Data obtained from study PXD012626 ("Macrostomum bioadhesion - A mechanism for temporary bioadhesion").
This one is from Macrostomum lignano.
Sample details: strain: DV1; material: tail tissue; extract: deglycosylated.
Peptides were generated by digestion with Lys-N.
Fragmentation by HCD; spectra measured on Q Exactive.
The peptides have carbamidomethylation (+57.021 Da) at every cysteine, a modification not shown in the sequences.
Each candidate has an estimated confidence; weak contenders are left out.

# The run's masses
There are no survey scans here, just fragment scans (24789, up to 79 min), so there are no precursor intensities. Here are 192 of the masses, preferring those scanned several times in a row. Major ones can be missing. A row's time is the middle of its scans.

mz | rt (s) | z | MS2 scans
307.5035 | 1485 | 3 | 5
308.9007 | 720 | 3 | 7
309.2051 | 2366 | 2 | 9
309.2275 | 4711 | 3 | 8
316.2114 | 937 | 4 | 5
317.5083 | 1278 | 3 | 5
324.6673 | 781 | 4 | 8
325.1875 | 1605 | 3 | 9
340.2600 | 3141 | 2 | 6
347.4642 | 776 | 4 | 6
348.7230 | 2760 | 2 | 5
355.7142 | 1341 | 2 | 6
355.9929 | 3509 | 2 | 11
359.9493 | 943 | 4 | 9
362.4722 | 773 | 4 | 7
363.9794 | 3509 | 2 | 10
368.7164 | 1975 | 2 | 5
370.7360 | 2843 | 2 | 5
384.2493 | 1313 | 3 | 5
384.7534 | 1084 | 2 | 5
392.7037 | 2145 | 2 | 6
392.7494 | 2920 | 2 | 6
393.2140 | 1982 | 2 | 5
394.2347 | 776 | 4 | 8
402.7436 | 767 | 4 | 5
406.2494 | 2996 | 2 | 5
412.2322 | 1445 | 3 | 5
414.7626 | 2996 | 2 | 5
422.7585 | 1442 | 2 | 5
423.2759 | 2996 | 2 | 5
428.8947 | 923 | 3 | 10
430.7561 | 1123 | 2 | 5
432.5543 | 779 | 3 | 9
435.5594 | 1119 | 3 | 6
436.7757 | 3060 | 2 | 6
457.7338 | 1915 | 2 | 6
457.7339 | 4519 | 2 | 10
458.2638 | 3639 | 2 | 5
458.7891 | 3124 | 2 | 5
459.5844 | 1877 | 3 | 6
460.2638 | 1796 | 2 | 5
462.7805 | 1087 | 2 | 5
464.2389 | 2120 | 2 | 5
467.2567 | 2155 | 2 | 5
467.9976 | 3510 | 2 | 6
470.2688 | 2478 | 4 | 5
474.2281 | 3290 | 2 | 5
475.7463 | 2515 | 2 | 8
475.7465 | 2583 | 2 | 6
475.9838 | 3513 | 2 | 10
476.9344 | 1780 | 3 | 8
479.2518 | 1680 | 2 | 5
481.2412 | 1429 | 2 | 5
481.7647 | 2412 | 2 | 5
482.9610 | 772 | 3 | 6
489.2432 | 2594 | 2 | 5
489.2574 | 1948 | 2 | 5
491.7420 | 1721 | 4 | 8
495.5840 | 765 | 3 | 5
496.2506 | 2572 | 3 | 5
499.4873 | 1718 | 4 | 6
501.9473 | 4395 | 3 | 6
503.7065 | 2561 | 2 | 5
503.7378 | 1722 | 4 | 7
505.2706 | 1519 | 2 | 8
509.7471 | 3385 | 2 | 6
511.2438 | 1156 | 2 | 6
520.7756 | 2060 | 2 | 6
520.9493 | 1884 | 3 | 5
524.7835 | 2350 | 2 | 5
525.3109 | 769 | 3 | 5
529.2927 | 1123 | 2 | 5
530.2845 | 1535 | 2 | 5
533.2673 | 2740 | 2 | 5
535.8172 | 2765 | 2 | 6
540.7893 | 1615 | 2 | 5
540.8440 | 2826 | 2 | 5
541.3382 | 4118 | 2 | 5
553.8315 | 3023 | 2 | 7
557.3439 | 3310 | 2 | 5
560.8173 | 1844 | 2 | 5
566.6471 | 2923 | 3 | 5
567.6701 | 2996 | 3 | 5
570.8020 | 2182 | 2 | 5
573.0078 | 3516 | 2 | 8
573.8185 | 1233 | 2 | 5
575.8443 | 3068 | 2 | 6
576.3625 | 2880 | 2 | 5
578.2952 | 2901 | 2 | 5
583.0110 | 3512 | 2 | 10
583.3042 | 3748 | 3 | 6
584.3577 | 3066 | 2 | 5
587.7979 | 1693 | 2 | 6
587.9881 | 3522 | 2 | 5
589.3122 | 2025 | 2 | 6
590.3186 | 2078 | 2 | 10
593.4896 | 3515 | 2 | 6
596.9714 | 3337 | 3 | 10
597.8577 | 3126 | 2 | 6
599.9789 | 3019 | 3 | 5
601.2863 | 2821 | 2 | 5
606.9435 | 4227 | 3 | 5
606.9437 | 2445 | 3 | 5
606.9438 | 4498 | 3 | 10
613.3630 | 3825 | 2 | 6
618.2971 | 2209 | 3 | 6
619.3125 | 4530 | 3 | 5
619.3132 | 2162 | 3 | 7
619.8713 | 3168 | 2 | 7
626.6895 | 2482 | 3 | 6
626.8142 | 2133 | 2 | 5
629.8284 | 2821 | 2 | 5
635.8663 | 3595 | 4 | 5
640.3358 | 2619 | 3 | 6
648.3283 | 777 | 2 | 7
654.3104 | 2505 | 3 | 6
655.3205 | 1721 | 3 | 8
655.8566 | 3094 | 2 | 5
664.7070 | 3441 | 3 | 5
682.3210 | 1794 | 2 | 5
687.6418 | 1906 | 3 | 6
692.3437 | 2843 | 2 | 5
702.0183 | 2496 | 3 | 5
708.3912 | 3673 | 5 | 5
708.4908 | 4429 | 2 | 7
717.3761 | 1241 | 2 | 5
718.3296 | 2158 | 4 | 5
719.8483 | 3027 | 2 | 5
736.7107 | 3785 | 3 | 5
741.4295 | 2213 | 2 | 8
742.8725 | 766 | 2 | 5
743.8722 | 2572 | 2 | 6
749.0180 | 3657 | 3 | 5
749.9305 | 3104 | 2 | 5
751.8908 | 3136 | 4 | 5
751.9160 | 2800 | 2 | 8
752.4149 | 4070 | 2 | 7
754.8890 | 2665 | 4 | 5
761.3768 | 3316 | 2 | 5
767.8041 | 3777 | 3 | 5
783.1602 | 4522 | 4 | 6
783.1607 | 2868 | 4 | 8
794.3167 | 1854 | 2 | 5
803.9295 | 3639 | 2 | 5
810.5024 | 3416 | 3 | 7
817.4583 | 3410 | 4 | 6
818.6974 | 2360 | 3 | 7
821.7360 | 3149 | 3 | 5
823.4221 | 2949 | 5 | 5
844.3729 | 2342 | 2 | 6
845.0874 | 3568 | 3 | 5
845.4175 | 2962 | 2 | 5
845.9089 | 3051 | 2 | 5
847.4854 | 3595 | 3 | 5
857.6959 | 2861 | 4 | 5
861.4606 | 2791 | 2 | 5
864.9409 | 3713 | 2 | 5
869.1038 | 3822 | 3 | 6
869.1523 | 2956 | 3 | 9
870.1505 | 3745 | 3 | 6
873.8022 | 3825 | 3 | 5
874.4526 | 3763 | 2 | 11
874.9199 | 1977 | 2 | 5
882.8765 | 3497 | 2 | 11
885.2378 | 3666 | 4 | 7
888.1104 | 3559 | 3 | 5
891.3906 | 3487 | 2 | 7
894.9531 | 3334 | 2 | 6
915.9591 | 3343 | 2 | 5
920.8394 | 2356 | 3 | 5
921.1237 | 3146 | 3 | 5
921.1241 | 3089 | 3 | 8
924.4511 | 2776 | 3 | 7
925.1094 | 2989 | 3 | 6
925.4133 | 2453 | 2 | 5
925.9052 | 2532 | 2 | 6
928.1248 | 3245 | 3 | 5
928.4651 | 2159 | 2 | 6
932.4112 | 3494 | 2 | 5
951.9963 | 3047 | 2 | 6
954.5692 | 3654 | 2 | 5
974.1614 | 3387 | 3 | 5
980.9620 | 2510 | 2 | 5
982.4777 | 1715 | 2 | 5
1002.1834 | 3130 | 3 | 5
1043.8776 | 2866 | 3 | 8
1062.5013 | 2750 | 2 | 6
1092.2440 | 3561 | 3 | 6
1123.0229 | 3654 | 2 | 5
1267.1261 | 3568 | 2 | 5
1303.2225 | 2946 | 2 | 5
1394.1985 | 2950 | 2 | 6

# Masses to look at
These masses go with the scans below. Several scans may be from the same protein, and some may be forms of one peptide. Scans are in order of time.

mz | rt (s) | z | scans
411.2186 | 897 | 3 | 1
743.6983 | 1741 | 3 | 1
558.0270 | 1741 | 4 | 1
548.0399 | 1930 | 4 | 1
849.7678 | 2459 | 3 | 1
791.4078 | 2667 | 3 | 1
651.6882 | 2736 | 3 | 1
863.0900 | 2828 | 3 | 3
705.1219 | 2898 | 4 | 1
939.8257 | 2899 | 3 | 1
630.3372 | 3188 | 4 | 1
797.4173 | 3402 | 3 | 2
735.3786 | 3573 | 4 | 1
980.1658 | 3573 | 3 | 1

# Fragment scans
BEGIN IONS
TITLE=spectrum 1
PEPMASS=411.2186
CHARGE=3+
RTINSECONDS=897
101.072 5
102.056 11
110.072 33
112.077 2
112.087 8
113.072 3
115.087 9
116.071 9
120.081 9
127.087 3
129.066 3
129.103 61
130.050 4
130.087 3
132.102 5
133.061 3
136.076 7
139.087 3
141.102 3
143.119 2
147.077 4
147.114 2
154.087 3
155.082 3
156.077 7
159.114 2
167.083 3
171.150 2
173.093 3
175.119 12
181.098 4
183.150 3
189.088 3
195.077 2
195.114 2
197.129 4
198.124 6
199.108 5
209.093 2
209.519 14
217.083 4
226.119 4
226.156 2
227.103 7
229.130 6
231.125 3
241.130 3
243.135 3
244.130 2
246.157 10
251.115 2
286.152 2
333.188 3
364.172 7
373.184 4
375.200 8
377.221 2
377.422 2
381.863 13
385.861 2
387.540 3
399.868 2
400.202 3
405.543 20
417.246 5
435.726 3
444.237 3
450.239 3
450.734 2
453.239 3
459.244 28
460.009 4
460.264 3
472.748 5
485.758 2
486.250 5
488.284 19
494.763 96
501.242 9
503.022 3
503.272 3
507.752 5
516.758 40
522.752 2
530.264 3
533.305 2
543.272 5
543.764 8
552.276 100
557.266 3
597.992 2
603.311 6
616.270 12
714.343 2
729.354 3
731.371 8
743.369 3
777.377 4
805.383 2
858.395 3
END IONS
Fragment assignments: 246.157 y2; 375.200 y3; 488.284 y4; 603.311 y5; 731.371 y6; 444.237 y7^2; 494.763 y8^2; 552.276 y9^2; 244.130 b2; 173.093 b3^2; 229.130 y2-17; 714.343 y6-17; 435.726 y7-17^2; 485.758 y8-18^2; 486.250 y8-17^2; 543.272 y9-18^2; 543.764 y9-17^2; 226.119 b2-18; 227.103 b2-17; 364.172 b6-17^2; 405.543 precursor-17^3; 189.088 internal DT-28; 217.083 internal DT; 243.135 internal LE; 286.152 internal ER; 373.184 internal DTR; 501.242 internal DTRQ; 101.072 Imm-Q; 102.056 Imm-E; 112.087 Imm-R-17
Likeliest peptide: KDTRQDLERA [very strong, 99%]
Source protein: Paramyosin (A0A1I8I3Y4)

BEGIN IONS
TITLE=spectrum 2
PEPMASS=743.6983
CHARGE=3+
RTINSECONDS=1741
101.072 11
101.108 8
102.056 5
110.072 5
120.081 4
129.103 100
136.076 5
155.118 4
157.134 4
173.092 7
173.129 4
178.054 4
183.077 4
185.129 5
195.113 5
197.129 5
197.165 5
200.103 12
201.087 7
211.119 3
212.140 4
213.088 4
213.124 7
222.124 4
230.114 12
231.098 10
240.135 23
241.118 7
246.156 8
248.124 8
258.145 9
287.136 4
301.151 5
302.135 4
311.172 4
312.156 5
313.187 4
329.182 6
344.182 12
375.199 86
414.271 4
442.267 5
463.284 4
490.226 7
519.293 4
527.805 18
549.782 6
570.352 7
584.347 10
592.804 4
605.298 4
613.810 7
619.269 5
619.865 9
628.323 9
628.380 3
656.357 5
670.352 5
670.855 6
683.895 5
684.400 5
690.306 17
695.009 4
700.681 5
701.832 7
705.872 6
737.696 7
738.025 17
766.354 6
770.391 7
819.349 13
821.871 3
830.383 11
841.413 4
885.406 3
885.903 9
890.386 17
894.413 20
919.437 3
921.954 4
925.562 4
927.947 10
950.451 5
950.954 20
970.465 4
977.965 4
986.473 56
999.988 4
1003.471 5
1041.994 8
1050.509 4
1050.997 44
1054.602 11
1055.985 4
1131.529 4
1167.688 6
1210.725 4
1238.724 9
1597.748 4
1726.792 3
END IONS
Fragment assignments: 375.199 y3; 490.226 y4; 619.269 y5; 690.306 y6; 819.349 y7; 890.386 y8; 1003.471 y9; 1131.529 y10; 701.832 y12^2; 766.354 y13^2; 830.383 y14^2; 894.413 y15^2; 950.954 y16^2; 986.473 y17^2; 1050.997 y18^2; 258.145 b2; 329.182 b3; 442.267 b4; 549.782 b9^2; 613.810 b10^2; 670.352 b11^2; 705.872 b12^2; 770.391 b13^2; 927.947 b16^2; 287.136 y2-17; 821.871 y14-17^2; 885.406 y15-18^2; 885.903 y15-17^2; 977.965 y17-17^2; 1041.994 y18-18^2; 240.135 b2-18; 241.118 b2-17; 311.172 b3-18; 312.156 b3-17; 213.124 b4-17^2; 605.298 b10-17^2; 919.437 b16-17^2; 101.108 a1; 414.271 a4; 737.696 precursor-18^3; 738.025 precursor-17^3; 157.134 internal AL-28; 173.092 internal EA-28; 183.077 internal EA-18; 185.129 internal AL; 201.087 internal EA; 313.187 internal ALQ; 101.072 Imm-Q; 102.056 Imm-E; 670.855 b11^2+i
Likeliest peptide: KEALQQERDQLAEAEDARE [very strong, 99%]
Source protein: Paramyosin (A0A1I8I3Y4)

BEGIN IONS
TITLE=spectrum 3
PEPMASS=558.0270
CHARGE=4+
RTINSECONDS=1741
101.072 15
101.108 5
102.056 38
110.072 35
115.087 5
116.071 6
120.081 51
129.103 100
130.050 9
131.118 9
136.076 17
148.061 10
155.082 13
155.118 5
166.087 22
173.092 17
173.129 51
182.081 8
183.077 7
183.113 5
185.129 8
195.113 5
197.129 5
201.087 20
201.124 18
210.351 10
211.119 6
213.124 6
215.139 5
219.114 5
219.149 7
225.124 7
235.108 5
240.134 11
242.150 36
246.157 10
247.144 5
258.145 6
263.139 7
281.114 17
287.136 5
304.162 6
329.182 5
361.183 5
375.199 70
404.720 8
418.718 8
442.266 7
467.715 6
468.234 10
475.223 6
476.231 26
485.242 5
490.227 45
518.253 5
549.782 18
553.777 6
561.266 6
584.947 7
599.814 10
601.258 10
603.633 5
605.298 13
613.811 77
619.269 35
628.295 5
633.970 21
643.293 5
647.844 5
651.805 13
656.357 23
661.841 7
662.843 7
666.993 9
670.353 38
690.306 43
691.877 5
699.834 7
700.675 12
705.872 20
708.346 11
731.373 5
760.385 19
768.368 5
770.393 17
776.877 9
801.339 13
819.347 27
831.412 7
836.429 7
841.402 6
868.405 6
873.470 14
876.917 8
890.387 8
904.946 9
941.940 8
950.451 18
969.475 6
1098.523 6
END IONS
The same neutral mass as scan 2, at another charge and at about the same time. The peaks in common include scan 2's b12^2, b13^2, y3, y4, y5, y6, y7 and y8.
Fragment assignments: 148.061 y1; 304.162 y2; 375.199 y3; 490.227 y4; 619.269 y5; 690.306 y6; 819.347 y7; 890.387 y8; 258.145 b2; 329.182 b3; 442.266 b4; 549.782 b9^2; 613.811 b10^2; 670.353 b11^2; 705.872 b12^2; 770.393 b13^2; 130.050 y1-18; 287.136 y2-17; 601.258 y5-18; 801.339 y7-18; 240.134 b2-18; 213.124 b4-17^2; 605.298 b10-17^2; 661.841 b11-17^2; 101.108 a1; 101.072 Imm-Q; 102.056 Imm-E
Likeliest peptide: KEALQQERDQLAEAEDARE [very strong, 99%]
Source protein: Paramyosin (A0A1I8I3Y4)

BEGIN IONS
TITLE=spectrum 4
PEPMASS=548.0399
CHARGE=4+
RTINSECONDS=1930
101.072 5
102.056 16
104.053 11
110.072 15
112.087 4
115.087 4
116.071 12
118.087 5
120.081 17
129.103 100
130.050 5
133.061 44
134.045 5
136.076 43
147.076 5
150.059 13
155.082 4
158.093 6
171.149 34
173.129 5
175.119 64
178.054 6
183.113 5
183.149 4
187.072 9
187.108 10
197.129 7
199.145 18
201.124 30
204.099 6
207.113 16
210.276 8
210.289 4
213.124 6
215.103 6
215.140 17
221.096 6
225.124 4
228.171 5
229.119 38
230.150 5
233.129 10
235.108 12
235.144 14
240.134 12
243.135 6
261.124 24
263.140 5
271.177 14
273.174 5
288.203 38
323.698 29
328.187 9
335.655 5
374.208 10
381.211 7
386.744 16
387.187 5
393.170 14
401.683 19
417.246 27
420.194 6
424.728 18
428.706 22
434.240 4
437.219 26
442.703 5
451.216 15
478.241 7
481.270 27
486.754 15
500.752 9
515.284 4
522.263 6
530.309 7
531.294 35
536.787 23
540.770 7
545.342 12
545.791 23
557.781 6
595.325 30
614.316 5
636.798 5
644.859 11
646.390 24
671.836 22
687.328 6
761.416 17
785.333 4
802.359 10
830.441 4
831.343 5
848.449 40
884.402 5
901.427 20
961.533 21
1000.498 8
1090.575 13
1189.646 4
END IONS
Fragment assignments: 175.119 y1; 288.203 y2; 417.246 y3; 545.342 y4; 273.174 y4^2; 646.390 y5; 323.698 y5^2; 761.416 y6; 381.211 y6^2; 848.449 y7; 424.728 y7^2; 961.533 y8; 481.270 y8^2; 1090.575 y9; 545.791 y9^2; 1189.646 y10; 595.325 y10^2; 644.859 y11^2; 387.187 b3; 515.284 b4; 687.328 b6; 802.359 b7; 401.683 b7^2; 901.427 b8; 451.216 b8^2; 1000.498 b9; 500.752 b9^2; 158.093 y1-17; 271.177 y2-17; 830.441 y7-18; 536.787 y9-18^2; 240.134 b2-18; 335.655 b6-17^2; 785.333 b7-17; 393.170 b7-17^2; 884.402 b8-17; 442.703 b8-17^2; 230.150 a2; 171.149 internal VV-28; 173.129 internal LS-28; 183.113 internal LS-18; 187.108 internal DV-28; 199.145 internal VV; 201.124 internal LS; 215.103 internal DV; 215.140 internal EL-28; 225.124 internal EL-18; 229.119 internal VE; 243.135 internal EL; 328.187 internal VVE; 102.056 Imm-E; 112.087 Imm-R-17
Likeliest peptide: KEEKGDDVVVELSDTKELR [very strong, 99%]
Source protein: Paramyosin (A0A1I8I3Y4)

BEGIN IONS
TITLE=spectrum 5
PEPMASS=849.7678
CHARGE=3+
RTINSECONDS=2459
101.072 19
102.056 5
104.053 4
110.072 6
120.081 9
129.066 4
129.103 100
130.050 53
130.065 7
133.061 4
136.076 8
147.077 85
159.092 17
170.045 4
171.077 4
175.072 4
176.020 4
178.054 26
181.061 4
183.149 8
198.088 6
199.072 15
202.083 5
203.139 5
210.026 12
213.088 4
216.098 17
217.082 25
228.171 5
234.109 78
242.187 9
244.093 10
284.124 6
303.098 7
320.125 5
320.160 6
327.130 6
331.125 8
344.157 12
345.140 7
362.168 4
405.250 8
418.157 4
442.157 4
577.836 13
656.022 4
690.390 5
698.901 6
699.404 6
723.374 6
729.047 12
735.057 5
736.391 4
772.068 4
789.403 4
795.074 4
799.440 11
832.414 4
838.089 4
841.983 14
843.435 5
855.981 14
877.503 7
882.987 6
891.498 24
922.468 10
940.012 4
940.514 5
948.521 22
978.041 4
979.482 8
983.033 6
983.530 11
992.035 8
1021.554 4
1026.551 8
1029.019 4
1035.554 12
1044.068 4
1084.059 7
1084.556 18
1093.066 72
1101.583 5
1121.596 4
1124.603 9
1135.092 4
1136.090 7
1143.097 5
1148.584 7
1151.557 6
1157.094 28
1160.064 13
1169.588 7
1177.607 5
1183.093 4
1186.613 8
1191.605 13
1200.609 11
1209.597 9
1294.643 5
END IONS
Fragment assignments: 147.077 y1; 234.109 y2; 362.168 y3; 1160.064 y21^2; 1209.597 y22^2; 228.171 b2; 577.836 b10^2; 698.901 b12^2; 799.440 b14^2; 855.981 b15^2; 891.498 b16^2; 948.521 b17^2; 992.035 b18^2; 1035.554 b19^2; 1093.066 b20^2; 1157.094 b21^2; 1200.609 b22^2; 129.066 y1-18; 130.050 y1-17; 216.098 y2-18; 217.082 y2-17; 344.157 y3-18; 345.140 y3-17; 1151.557 y21-17^2; 690.390 b12-17^2; 882.987 b16-17^2; 940.012 b17-17^2; 983.033 b18-18^2; 983.530 b18-17^2; 1026.551 b19-18^2; 1084.059 b20-18^2; 1084.556 b20-17^2; 1148.584 b21-17^2; 1191.605 b22-18^2; 843.435 precursor-18^3; 175.072 internal SS; 202.083 internal SN; 244.093 internal DQ; 331.125 internal ESN; 418.157 internal SSDQ; 101.072 Imm-Q; 102.056 Imm-E; 699.404 b12^2+i; 940.514 b17-17^2+i
Likeliest peptide: KVGLESRLRDLESNLANSSDQSQ picked at isotope +1 [very strong, 99%]
Source protein: Paramyosin (A0A1I8I3Y4)

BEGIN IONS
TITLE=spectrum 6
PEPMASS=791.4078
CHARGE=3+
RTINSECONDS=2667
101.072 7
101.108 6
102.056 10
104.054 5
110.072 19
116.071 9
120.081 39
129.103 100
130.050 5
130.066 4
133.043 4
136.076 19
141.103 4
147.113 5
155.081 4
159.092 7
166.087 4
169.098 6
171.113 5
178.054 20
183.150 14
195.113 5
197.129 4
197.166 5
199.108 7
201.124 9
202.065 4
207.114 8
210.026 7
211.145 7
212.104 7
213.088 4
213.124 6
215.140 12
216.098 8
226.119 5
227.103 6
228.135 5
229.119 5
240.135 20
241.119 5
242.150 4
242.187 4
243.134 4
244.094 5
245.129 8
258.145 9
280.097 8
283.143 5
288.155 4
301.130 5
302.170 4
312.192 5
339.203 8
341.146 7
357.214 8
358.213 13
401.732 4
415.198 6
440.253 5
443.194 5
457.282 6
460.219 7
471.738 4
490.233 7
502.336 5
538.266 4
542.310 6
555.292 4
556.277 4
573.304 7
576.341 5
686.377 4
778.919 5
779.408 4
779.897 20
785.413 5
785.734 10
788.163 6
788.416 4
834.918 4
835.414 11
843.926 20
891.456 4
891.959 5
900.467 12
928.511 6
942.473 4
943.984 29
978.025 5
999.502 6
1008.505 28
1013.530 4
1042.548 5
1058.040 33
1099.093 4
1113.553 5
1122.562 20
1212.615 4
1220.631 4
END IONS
Fragment assignments: 358.213 y6^2; 401.732 y7^2; 779.897 y14^2; 843.926 y15^2; 900.467 y16^2; 943.984 y17^2; 1008.505 y18^2; 1058.040 y19^2; 1122.562 y20^2; 258.145 b2; 357.214 b3; 686.377 b6; 130.050 y1-18; 834.918 y15-18^2; 835.414 y15-17^2; 891.456 y16-18^2; 891.959 y16-17^2; 240.135 b2-18; 241.119 b2-17; 339.203 b3-18; 101.108 a1; 785.734 precursor-17^3; 101.072 Imm-Q; 102.056 Imm-E
Likeliest peptide: KEVESLQGQLEEAESRALRAE [very strong, 99%]
Source protein: a variant or close relative of Paramyosin (A0A1I8I3Y4)

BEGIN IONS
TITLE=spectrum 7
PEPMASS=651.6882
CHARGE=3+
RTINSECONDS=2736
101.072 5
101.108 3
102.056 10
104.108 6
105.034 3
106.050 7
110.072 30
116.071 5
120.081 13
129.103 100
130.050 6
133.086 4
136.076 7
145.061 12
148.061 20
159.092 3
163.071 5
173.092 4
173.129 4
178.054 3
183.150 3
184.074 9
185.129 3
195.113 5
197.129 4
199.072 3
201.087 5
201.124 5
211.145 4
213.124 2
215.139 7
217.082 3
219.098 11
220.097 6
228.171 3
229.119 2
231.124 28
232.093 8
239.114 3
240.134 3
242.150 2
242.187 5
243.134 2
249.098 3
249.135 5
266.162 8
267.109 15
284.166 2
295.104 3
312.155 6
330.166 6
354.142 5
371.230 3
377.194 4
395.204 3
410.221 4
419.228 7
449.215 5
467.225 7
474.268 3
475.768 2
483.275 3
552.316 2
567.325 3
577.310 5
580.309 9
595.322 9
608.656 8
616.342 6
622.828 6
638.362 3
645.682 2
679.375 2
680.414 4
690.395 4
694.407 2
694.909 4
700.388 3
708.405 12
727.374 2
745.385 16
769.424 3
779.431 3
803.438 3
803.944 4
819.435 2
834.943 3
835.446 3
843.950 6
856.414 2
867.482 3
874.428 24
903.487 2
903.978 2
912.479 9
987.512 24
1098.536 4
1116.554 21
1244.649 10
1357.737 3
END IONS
Fragment assignments: 148.061 y1; 219.098 y2; 616.342 y5; 745.385 y6; 874.428 y7; 987.512 y8; 1116.554 y9; 1244.649 y10; 622.828 y10^2; 1357.737 y11; 679.375 y11^2; 779.431 y13^2; 843.950 y14^2; 912.479 y15^2; 608.656 y15^3; 266.162 b2; 395.204 b3; 595.322 b5; 708.405 b6; 483.275 b8^2; 867.482 b14^2; 130.050 y1-18; 201.087 y2-18; 727.374 y6-18; 856.414 y7-18; 1098.536 y9-18; 834.943 y14-18^2; 249.135 b2-17; 377.194 b3-18; 577.310 b5-18; 690.395 b6-18; 474.268 b8-18^2; 101.108 a1; 567.325 a5; 680.414 a6; 645.682 precursor-17^3; 173.129 internal SI-28; 199.072 internal ES-18; 201.124 internal SI; 215.139 internal EL-28; 217.082 internal ES; 239.114 internal HE-28; 242.150 internal LQ; 242.187 internal IK; 243.134 internal EL; 249.098 internal HE-18; 267.109 internal HE; 312.155 internal ESI-18; 330.166 internal ESI; 354.142 internal HES; 371.230 internal IKE; 467.225 internal HESI; 101.072 Imm-Q; 102.056 Imm-E; 110.072 Imm-H; 835.446 y14-18^2+i
Likeliest peptide: KHESIIKELEERLQAE picked at isotope +1 [very strong, 99%]
Source protein: Paramyosin (A0A1I8I3Y4)

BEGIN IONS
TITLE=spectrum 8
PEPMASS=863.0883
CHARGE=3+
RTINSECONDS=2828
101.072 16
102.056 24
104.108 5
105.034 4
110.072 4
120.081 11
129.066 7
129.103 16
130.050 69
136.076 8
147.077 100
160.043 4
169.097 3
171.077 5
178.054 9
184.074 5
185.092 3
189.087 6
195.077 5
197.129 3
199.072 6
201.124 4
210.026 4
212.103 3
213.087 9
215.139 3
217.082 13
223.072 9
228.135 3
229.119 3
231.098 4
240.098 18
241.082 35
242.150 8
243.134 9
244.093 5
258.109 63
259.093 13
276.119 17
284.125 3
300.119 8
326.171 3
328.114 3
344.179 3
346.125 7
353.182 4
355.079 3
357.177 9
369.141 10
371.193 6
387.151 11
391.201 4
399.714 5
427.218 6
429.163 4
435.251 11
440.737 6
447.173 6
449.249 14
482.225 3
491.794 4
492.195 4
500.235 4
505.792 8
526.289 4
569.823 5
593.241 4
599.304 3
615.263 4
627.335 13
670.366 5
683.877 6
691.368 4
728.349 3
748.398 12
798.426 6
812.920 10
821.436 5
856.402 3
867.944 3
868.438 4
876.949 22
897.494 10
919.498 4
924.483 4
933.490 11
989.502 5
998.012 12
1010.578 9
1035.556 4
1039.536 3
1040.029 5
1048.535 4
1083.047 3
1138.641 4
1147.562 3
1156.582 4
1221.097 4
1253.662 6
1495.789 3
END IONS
Fragment assignments: 147.077 y1; 276.119 y2; 492.195 y4; 593.241 y5; 670.366 b5; 798.426 b6; 399.714 b6^2; 897.494 b7; 449.249 b7^2; 1010.578 b8; 505.792 b8^2; 1138.641 b9; 569.823 b9^2; 1253.662 b10; 627.335 b10^2; 683.877 b11^2; 1495.789 b12; 748.398 b12^2; 812.920 b13^2; 876.949 b14^2; 933.490 b15^2; 998.012 b16^2; 1048.535 b17^2; 1156.582 b19^2; 1221.097 b20^2; 129.066 y1-18; 130.050 y1-17; 258.109 y2-18; 259.093 y2-17; 387.151 y3-18; 391.201 b6-17^2; 440.737 b7-17^2; 867.944 b14-18^2; 868.438 b14-17^2; 924.483 b15-18^2; 989.502 b16-17^2; 1039.536 b17-18^2; 1040.029 b17-17^2; 1083.047 b18-18^2; 1147.562 b19-18^2; 171.077 internal TS-18; 189.087 internal TS; 199.072 internal SE-18; 201.124 internal DL-28; 213.087 internal ET-18; 215.139 internal LE-28; 217.082 internal SE; 228.135 internal QV; 229.119 internal DL; 231.098 internal ET; 242.150 internal IQ; 243.134 internal LE; 244.093 internal QD; 326.171 internal LET-18; 328.114 internal SEE-18; 344.179 internal LET; 346.125 internal SEE; 353.182 internal EQL-18; 357.177 internal IQD; 371.193 internal EQL; 447.173 internal ETSE; 500.235 internal LEEQ; 101.072 Imm-Q; 102.056 Imm-E
Likeliest peptide: KREQQQVIQDLEEQLETSEEQ [very strong, 99%]
Source protein: Paramyosin (A0A1I8I3Y4)

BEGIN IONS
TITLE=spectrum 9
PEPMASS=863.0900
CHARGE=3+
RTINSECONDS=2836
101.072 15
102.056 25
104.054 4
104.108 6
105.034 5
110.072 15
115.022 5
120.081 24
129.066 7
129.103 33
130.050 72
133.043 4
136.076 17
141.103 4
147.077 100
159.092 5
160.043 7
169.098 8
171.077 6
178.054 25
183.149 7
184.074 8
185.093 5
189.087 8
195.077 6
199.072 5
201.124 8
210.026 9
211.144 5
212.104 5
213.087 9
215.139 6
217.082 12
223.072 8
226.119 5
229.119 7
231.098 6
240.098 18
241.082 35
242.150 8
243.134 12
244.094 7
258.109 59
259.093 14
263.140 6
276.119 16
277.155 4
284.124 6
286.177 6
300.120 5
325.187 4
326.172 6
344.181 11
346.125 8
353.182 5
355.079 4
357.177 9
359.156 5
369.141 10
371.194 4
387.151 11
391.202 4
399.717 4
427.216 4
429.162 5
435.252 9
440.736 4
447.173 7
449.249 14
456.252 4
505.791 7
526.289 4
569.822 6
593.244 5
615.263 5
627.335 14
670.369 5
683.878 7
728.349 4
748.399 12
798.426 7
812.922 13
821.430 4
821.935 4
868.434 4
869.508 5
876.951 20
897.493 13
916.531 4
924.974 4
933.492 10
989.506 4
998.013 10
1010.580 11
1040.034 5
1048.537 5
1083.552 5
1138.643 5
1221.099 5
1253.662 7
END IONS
The same precursor as scan 8 and at about the same time. Recurring here: that scan's b14^2, b15^2, b16^2, b17^2, b20^2, y1, y2 and y5.
Fragment assignments: 147.077 y1; 276.119 y2; 593.244 y5; 670.369 b5; 798.426 b6; 399.717 b6^2; 897.493 b7; 449.249 b7^2; 1010.580 b8; 505.791 b8^2; 1138.643 b9; 569.822 b9^2; 1253.662 b10; 627.335 b10^2; 683.878 b11^2; 748.399 b12^2; 812.922 b13^2; 876.951 b14^2; 933.492 b15^2; 998.013 b16^2; 1048.537 b17^2; 1221.099 b20^2; 129.066 y1-18; 130.050 y1-17; 258.109 y2-18; 259.093 y2-17; 387.151 y3-18; 263.140 b4-17^2; 391.202 b6-17^2; 440.736 b7-17^2; 868.434 b14-17^2; 924.974 b15-17^2; 989.506 b16-17^2; 1040.034 b17-17^2; 1083.552 b18-17^2; 171.077 internal TS-18; 189.087 internal TS; 199.072 internal SE-18; 201.124 internal DL-28; 213.087 internal ET-18; 215.139 internal LE-28; 217.082 internal SE; 229.119 internal DL; 231.098 internal ET; 242.150 internal IQ; 243.134 internal LE; 244.094 internal QD; 326.172 internal LET-18; 344.181 internal LET; 346.125 internal SEE; 353.182 internal EQL-18; 357.177 internal IQD; 371.194 internal EQL; 447.173 internal ETSE; 101.072 Imm-Q; 102.056 Imm-E
Likeliest peptide: KREQQQVIQDLEEQLETSEEQ [very strong, 99%]
Source protein: Paramyosin (A0A1I8I3Y4)

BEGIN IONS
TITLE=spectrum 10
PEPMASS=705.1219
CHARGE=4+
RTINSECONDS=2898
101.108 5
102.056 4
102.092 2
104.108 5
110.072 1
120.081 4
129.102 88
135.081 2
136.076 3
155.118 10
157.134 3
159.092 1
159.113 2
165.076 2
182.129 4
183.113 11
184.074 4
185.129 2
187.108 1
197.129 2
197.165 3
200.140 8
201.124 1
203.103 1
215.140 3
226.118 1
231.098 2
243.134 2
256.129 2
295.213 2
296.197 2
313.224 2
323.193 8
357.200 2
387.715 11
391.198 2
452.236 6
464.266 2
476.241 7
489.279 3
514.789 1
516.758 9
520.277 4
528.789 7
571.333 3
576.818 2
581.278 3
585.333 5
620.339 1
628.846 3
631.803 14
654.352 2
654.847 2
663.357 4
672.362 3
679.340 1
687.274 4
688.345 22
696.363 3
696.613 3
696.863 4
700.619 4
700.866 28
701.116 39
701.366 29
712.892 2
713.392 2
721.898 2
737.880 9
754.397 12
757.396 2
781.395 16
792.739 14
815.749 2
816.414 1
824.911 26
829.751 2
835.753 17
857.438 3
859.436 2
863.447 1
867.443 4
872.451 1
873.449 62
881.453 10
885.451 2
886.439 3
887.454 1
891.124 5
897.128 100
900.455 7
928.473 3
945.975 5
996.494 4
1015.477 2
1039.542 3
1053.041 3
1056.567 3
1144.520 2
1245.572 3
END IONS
Fragment assignments: 489.279 y5; 323.193 y6^2; 387.715 y7^2; 452.236 y8^2; 516.758 y9^2; 581.278 y10^2; 631.803 y11^2; 688.345 y12^2; 737.880 y13^2; 781.395 y14^2; 824.911 y15^2; 881.453 y16^2; 945.975 y17^2; 996.494 y18^2; 1053.041 y19^2; 754.397 y20^3; 792.739 y21^3; 835.753 y22^3; 873.449 y23^3; 897.128 y24^3; 200.140 b2; 313.224 b3; 713.392 b6; 357.200 b6^2; 464.266 b8^2; 1056.567 b9; 528.789 b9^2; 585.333 b10^2; 628.846 b11^2; 672.362 b12^2; 721.898 b13^2; 757.396 y7-17; 885.451 y8-18; 886.439 y8-17; 1015.477 y9-17; 1144.520 y10-17; 1245.572 y11-17; 679.340 y12-18^2; 872.451 y16-18^2; 182.129 b2-18; 183.113 b2-17; 295.213 b3-18; 296.197 b3-17; 696.363 b6-17; 1039.542 b9-17; 520.277 b9-17^2; 576.818 b10-17^2; 620.339 b11-17^2; 663.357 b12-18^2; 712.892 b13-18^2; 101.108 a1; 700.619 precursor-18^4; 700.866 precursor-17^4; 157.134 internal AL-28; 159.113 internal SV-28; 185.129 internal AL; 187.108 internal SV; 197.129 internal LT-18; 201.124 internal LS; 203.103 internal TE-28; 215.140 internal LT; 231.098 internal TE; 243.134 internal LE; 102.056 Imm-E; 701.116 precursor-17^4+i; 701.366 precursor-17^4+2i
Likeliest peptide: KALEDRLTELSSVLTEEEERSRGLG [very strong, 99%]
Source protein: Paramyosin (A0A1I8I3Y4)

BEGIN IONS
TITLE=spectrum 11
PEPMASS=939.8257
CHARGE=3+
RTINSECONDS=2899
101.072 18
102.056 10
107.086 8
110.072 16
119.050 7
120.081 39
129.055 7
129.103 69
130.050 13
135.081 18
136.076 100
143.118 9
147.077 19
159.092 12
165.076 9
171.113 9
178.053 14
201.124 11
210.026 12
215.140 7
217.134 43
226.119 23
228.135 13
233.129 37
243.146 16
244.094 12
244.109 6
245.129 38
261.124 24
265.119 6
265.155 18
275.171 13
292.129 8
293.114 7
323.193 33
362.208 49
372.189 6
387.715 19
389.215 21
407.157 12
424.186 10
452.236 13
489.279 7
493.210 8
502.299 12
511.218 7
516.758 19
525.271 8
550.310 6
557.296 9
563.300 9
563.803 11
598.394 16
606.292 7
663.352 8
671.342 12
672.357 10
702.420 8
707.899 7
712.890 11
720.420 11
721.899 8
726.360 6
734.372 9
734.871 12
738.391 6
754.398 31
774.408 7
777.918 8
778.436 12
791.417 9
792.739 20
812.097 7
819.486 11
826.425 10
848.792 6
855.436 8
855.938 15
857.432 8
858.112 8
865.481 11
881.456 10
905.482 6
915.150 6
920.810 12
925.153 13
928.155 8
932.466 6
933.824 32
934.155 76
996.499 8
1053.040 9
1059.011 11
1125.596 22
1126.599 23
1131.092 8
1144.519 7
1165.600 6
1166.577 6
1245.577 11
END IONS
The same neutral mass as scan 10, at another charge and at about the same time. The peaks in common include that scan's y5, y6^2, y7^2, y8^2, y9^2, y16^2, y18^2 and y19^2.
Fragment assignments: 489.279 y5; 323.193 y6^2; 387.715 y7^2; 452.236 y8^2; 516.758 y9^2; 881.456 y16^2; 996.499 y18^2; 1053.040 y19^2; 1131.092 y20^2; 557.296 b5; 672.357 b12^2; 721.899 b13^2; 778.436 b14^2; 171.113 y2-18; 228.135 y3-18; 1144.519 y10-17; 1245.577 y11-17; 663.352 b12-18^2; 712.890 b13-18^2; 933.824 precursor-18^3; 934.155 precursor-17^3; 102.056 Imm-E
Likeliest peptide: KALEDRLTELSSVLTEEEERSRGLG [very strong, 99%]
Source protein: Paramyosin (A0A1I8I3Y4)

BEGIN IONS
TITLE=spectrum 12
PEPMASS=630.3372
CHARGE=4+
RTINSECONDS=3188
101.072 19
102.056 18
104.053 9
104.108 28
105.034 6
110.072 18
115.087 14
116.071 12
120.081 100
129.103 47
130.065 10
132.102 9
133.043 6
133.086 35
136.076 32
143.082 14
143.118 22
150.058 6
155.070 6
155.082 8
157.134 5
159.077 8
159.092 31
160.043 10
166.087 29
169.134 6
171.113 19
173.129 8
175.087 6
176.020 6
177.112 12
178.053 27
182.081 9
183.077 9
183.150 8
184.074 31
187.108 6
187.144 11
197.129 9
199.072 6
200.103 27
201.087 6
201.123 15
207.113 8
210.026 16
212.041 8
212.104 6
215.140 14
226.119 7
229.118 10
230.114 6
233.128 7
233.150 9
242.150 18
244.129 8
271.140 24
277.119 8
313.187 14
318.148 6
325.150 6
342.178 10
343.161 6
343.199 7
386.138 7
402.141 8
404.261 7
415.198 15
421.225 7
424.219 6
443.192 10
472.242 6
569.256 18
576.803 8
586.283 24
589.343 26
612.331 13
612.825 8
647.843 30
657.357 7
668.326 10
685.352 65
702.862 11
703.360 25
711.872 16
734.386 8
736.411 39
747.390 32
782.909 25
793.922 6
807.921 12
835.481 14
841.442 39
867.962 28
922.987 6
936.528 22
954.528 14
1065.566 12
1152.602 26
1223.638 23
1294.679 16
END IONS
Fragment assignments: 404.261 y3; 589.343 y5; 736.411 y6; 835.481 y7; 936.528 y8; 1065.566 y9; 1152.602 y10; 576.803 y10^2; 1223.638 y11; 1294.679 y12; 647.843 y12^2; 711.872 y13^2; 747.390 y14^2; 782.909 y15^2; 867.962 y17^2; 244.129 b2; 343.199 b3; 472.242 b4; 586.283 b5; 685.352 b6; 841.442 b8; 421.225 b8^2; 954.528 b9; 129.103 y1-18; 116.071 y2-17^2; 702.862 y13-18^2; 703.360 y13-17^2; 226.119 b2-18; 569.256 b5-17; 668.326 b6-17; 657.357 a6; 115.087 internal AA-28; 143.082 internal AA; 143.118 internal GL-28; 159.077 internal AS; 171.113 internal GL; 173.129 internal TV-28; 200.103 internal AQ; 201.123 internal TV; 212.104 internal AAS-18; 229.118 internal VE; 230.114 internal AAS; 242.150 internal GLA; 271.140 internal AAQ; 313.187 internal NVV; 325.150 internal VEN-18; 342.178 internal AAQA; 343.161 internal VEN; 101.072 Imm-Q; 102.056 Imm-E; 120.081 Imm-F
Likeliest peptide: KDVENVVGLAAQAASETVFGQRTK [very strong, 99%]
Source protein: Paramyosin (A0A1I8I3Y4)

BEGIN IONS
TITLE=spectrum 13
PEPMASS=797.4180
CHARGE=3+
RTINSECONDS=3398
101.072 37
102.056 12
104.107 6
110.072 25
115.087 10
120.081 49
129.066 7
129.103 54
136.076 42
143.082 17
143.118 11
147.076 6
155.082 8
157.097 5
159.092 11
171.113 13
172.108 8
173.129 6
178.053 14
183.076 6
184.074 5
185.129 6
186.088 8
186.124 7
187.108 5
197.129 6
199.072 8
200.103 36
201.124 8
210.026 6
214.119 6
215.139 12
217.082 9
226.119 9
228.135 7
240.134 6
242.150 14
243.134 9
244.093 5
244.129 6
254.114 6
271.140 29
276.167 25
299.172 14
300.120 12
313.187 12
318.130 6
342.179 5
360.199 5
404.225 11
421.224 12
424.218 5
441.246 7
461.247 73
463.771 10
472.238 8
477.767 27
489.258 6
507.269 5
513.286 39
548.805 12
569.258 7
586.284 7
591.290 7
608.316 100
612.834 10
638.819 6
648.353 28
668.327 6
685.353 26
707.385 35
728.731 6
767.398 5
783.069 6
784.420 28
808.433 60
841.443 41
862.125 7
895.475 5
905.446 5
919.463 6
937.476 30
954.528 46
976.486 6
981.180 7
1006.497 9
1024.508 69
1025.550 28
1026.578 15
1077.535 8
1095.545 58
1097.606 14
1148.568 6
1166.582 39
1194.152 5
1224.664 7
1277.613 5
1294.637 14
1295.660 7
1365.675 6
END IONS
Compared with scan 12, the neutral mass is about 128.09 Da lighter. Recurring here: scan 12's b2, b4, b5, b6, b8, b8^2 and b9. Shifted by that mass: scan 12's y3 to 276.167 (y2 here), y5 to 461.247 (y4 here), y6 to 608.316 (y5 here), y7 to 707.385 (y6 here), y8 to 808.433 (y7 here).
Fragment assignments: 276.167 y2; 404.225 y3; 461.247 y4; 608.316 y5; 707.385 y6; 808.433 y7; 937.476 y8; 1024.508 y9; 1095.545 y10; 1166.582 y11; 1294.637 y12; 1365.675 y13; 244.129 b2; 472.238 b4; 586.284 b5; 685.353 b6; 784.420 b7; 841.443 b8; 421.224 b8^2; 954.528 b9; 477.767 b9^2; 513.286 b10^2; 548.805 b11^2; 1224.664 b12; 612.834 b12^2; 648.353 b13^2; 102.056 y1-18; 591.290 y5-17; 919.463 y8-18; 1006.497 y9-18; 1077.535 y10-18; 1148.568 y11-18; 1277.613 y12-17; 638.819 y12-18^2; 226.119 b2-18; 569.258 b5-17; 668.327 b6-17; 767.398 b7-17; 115.087 internal AA-28; 129.103 internal VG-28; 143.082 internal AA; 143.118 internal GL-28; 157.097 internal VG; 171.113 internal GL; 172.108 internal AQ-28; 173.129 internal TV-28; 185.129 internal LA; 186.088 internal GQ; 186.124 internal NV-28; 199.072 internal SE-18; 200.103 internal AQ; 201.124 internal TV; 214.119 internal NV; 217.082 internal SE; 242.150 internal GLA; 244.093 internal EN; 271.140 internal AAQ; 300.120 internal SET-18; 313.187 internal NVV; 318.130 internal SET; 342.179 internal AAQA; 489.258 internal FGQR; 101.072 Imm-Q; 120.081 Imm-F
Likeliest peptide: KDVENVVGLAAQAASETVFGQRT [very strong, 99%]
Source protein: Paramyosin (A0A1I8I3Y4)

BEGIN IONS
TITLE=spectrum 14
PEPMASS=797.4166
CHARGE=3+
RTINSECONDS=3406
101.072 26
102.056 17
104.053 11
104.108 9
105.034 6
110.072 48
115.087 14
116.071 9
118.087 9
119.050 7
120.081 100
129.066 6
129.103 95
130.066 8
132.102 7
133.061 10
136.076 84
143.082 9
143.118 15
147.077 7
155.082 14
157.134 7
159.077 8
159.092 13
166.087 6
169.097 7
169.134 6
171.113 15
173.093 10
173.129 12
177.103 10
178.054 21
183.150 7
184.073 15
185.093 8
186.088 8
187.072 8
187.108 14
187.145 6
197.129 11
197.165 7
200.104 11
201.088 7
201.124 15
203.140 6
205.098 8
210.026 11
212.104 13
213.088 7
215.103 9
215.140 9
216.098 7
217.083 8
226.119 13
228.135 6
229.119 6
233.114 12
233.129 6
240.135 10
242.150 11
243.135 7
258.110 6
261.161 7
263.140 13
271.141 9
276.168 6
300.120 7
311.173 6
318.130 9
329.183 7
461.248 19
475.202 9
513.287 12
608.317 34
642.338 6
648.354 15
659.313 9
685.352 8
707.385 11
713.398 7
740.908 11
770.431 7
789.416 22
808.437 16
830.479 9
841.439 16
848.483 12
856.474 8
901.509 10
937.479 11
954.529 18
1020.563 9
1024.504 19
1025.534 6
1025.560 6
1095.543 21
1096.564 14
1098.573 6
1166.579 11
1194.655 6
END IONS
The same precursor as scan 13 and at about the same time. Shared peaks include scan 13's y4, y5, y6, y7, y8, y9, y10 and y11.
Fragment assignments: 276.168 y2; 461.248 y4; 608.317 y5; 707.385 y6; 808.437 y7; 937.479 y8; 1024.504 y9; 1095.543 y10; 1166.579 y11; 685.352 b6; 841.439 b8; 954.529 b9; 1025.560 b10; 513.287 b10^2; 648.354 b13^2; 102.056 y1-18; 226.119 b2-18; 242.150 internal GLA; 271.141 internal AAQ; 300.120 internal SET-18; 318.130 internal SET; 101.072 Imm-Q; 120.081 Imm-F
Likeliest peptide: KDVENVVGLAAQAASETVFGQRT [very strong, 99%]
Source protein: Paramyosin (A0A1I8I3Y4)

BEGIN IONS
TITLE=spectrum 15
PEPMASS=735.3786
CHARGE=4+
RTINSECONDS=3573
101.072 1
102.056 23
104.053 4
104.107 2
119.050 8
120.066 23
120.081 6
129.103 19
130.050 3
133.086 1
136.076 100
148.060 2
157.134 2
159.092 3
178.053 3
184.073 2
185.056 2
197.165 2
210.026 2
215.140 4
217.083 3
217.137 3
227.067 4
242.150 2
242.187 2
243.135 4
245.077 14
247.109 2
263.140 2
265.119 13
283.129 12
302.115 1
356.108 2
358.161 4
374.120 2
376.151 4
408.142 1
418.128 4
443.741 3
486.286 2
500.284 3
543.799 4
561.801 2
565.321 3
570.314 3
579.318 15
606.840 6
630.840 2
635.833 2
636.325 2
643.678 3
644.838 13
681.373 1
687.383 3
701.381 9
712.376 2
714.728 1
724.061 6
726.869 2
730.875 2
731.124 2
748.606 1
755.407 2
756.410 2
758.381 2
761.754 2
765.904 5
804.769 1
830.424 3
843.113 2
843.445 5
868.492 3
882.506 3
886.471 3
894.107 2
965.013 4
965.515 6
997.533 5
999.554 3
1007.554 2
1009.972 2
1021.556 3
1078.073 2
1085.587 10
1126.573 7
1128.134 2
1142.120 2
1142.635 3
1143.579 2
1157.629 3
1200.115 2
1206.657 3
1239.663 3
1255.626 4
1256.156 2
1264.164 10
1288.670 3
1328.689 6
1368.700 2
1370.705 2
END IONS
Fragment assignments: 120.066 y1; 283.129 y2; 242.187 b2; 886.471 b8; 443.741 b8^2; 999.554 b9; 500.284 b9^2; 543.799 b10^2; 1157.629 b11; 579.318 b11^2; 1288.670 b12; 644.838 b12^2; 701.381 b13^2; 765.904 b14^2; 830.424 b15^2; 965.013 b17^2; 643.678 b17^3; 1021.556 b18^2; 681.373 b18^3; 1085.587 b19^2; 724.061 b19^3; 1142.120 b20^2; 761.754 b20^3; 1206.657 b21^2; 804.769 b21^3; 1264.164 b22^2; 843.113 b22^3; 1328.689 b23^2; 102.056 y1-18; 265.119 y2-18; 570.314 b11-18^2; 635.833 b12-18^2; 636.325 b12-17^2; 730.875 precursor-18^4; 731.124 precursor-17^4; 215.140 internal EL-28; 217.083 internal ED-28; 227.067 internal ED-18; 242.150 internal LQ; 243.135 internal EL; 245.077 internal ED; 356.108 internal EDE-18; 358.161 internal LED; 374.120 internal EDE; 408.142 internal DEY; 101.072 Imm-Q; 104.053 Imm-M; 136.076 Imm-Y; 843.445 b22^3+i; 965.515 b17^2+i
Likeliest peptide: KLSNRTGELSAMLEELRLQLEDEYT [very strong, 99%]
Source protein: Paramyosin (A0A1I8I3Y4)

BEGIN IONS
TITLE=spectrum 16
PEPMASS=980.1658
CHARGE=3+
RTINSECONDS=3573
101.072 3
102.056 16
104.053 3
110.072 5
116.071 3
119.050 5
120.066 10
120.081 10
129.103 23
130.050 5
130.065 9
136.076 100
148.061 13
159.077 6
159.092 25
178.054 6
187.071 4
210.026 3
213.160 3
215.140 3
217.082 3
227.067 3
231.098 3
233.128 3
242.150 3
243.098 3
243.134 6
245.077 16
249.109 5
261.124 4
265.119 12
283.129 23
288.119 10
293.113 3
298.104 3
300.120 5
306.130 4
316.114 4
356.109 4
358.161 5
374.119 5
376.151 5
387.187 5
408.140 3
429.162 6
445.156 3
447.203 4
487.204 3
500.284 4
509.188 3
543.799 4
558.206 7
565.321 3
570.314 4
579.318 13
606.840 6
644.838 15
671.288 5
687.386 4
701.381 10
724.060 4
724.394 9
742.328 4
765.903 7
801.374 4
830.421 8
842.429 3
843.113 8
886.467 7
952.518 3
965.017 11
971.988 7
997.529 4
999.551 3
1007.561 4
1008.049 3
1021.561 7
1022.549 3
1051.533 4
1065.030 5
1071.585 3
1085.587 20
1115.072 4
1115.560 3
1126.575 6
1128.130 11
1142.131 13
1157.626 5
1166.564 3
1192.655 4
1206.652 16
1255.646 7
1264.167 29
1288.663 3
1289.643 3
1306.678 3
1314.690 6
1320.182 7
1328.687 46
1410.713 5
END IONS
The same neutral mass as scan 15, at another charge and at about the same time. Shared peaks include scan 15's b18^2, b19^2, b20^2, b21^2, b22^2, b23^2, y1 and y2.
Fragment assignments: 120.066 y1; 283.129 y2; 1166.564 y9; 999.551 b9; 500.284 b9^2; 543.799 b10^2; 1157.626 b11; 579.318 b11^2; 1288.663 b12; 644.838 b12^2; 701.381 b13^2; 765.903 b14^2; 830.421 b15^2; 965.017 b17^2; 1021.561 b18^2; 1085.587 b19^2; 1142.131 b20^2; 1206.652 b21^2; 1264.167 b22^2; 1328.687 b23^2; 102.056 y1-18; 265.119 y2-18; 509.188 y4-18; 570.314 b11-18^2; 1255.646 b22-17^2; 1320.182 b23-17^2; 159.077 internal TG; 187.071 internal GE; 215.140 internal EL-28; 217.082 internal ED-28; 227.067 internal ED-18; 242.150 internal LQ; 243.134 internal EL; 245.077 internal ED; 288.119 internal TGE; 293.113 internal EY; 356.109 internal EDE-18; 358.161 internal LED; 374.119 internal EDE; 387.187 internal GELS; 408.140 internal DEY; 487.204 internal LEDE; 101.072 Imm-Q; 104.053 Imm-M; 136.076 Imm-Y
Likeliest peptide: KLSNRTGELSAMLEELRLQLEDEYT [very strong, 99%]
Source protein: Paramyosin (A0A1I8I3Y4)

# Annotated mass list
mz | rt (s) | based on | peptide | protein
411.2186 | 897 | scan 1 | KDTRQDLERA | Paramyosin (A0A1I8I3Y4)
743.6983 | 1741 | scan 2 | KEALQQERDQLAEAEDARE | Paramyosin (A0A1I8I3Y4)
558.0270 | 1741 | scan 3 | KEALQQERDQLAEAEDARE | Paramyosin (A0A1I8I3Y4)
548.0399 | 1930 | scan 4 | KEEKGDDVVVELSDTKELR | Paramyosin (A0A1I8I3Y4)
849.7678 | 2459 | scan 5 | KVGLESRLRDLESNLANSSDQSQ picked at isotope +1 | Paramyosin (A0A1I8I3Y4)
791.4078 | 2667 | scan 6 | KEVESLQGQLEEAESRALRAE | a variant or close relative of Paramyosin (A0A1I8I3Y4)
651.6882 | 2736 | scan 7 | KHESIIKELEERLQAE picked at isotope +1 | Paramyosin (A0A1I8I3Y4)
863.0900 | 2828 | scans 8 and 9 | KREQQQVIQDLEEQLETSEEQ | Paramyosin (A0A1I8I3Y4)
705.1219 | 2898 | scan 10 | KALEDRLTELSSVLTEEEERSRGLG | Paramyosin (A0A1I8I3Y4)
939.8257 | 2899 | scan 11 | KALEDRLTELSSVLTEEEERSRGLG | Paramyosin (A0A1I8I3Y4)
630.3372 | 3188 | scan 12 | KDVENVVGLAAQAASETVFGQRTK | Paramyosin (A0A1I8I3Y4)
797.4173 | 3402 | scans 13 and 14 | KDVENVVGLAAQAASETVFGQRT | Paramyosin (A0A1I8I3Y4)
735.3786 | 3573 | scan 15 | KLSNRTGELSAMLEELRLQLEDEYT | Paramyosin (A0A1I8I3Y4)
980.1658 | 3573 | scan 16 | KLSNRTGELSAMLEELRLQLEDEYT | Paramyosin (A0A1I8I3Y4)

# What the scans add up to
- Scans 1, 2, 3, 4, 5, 6, 7, 8, 9, 10, 11, 12, 13, 14, 15 and 16: 11 peptides of Paramyosin (A0A1I8I3Y4) or of its close relatives.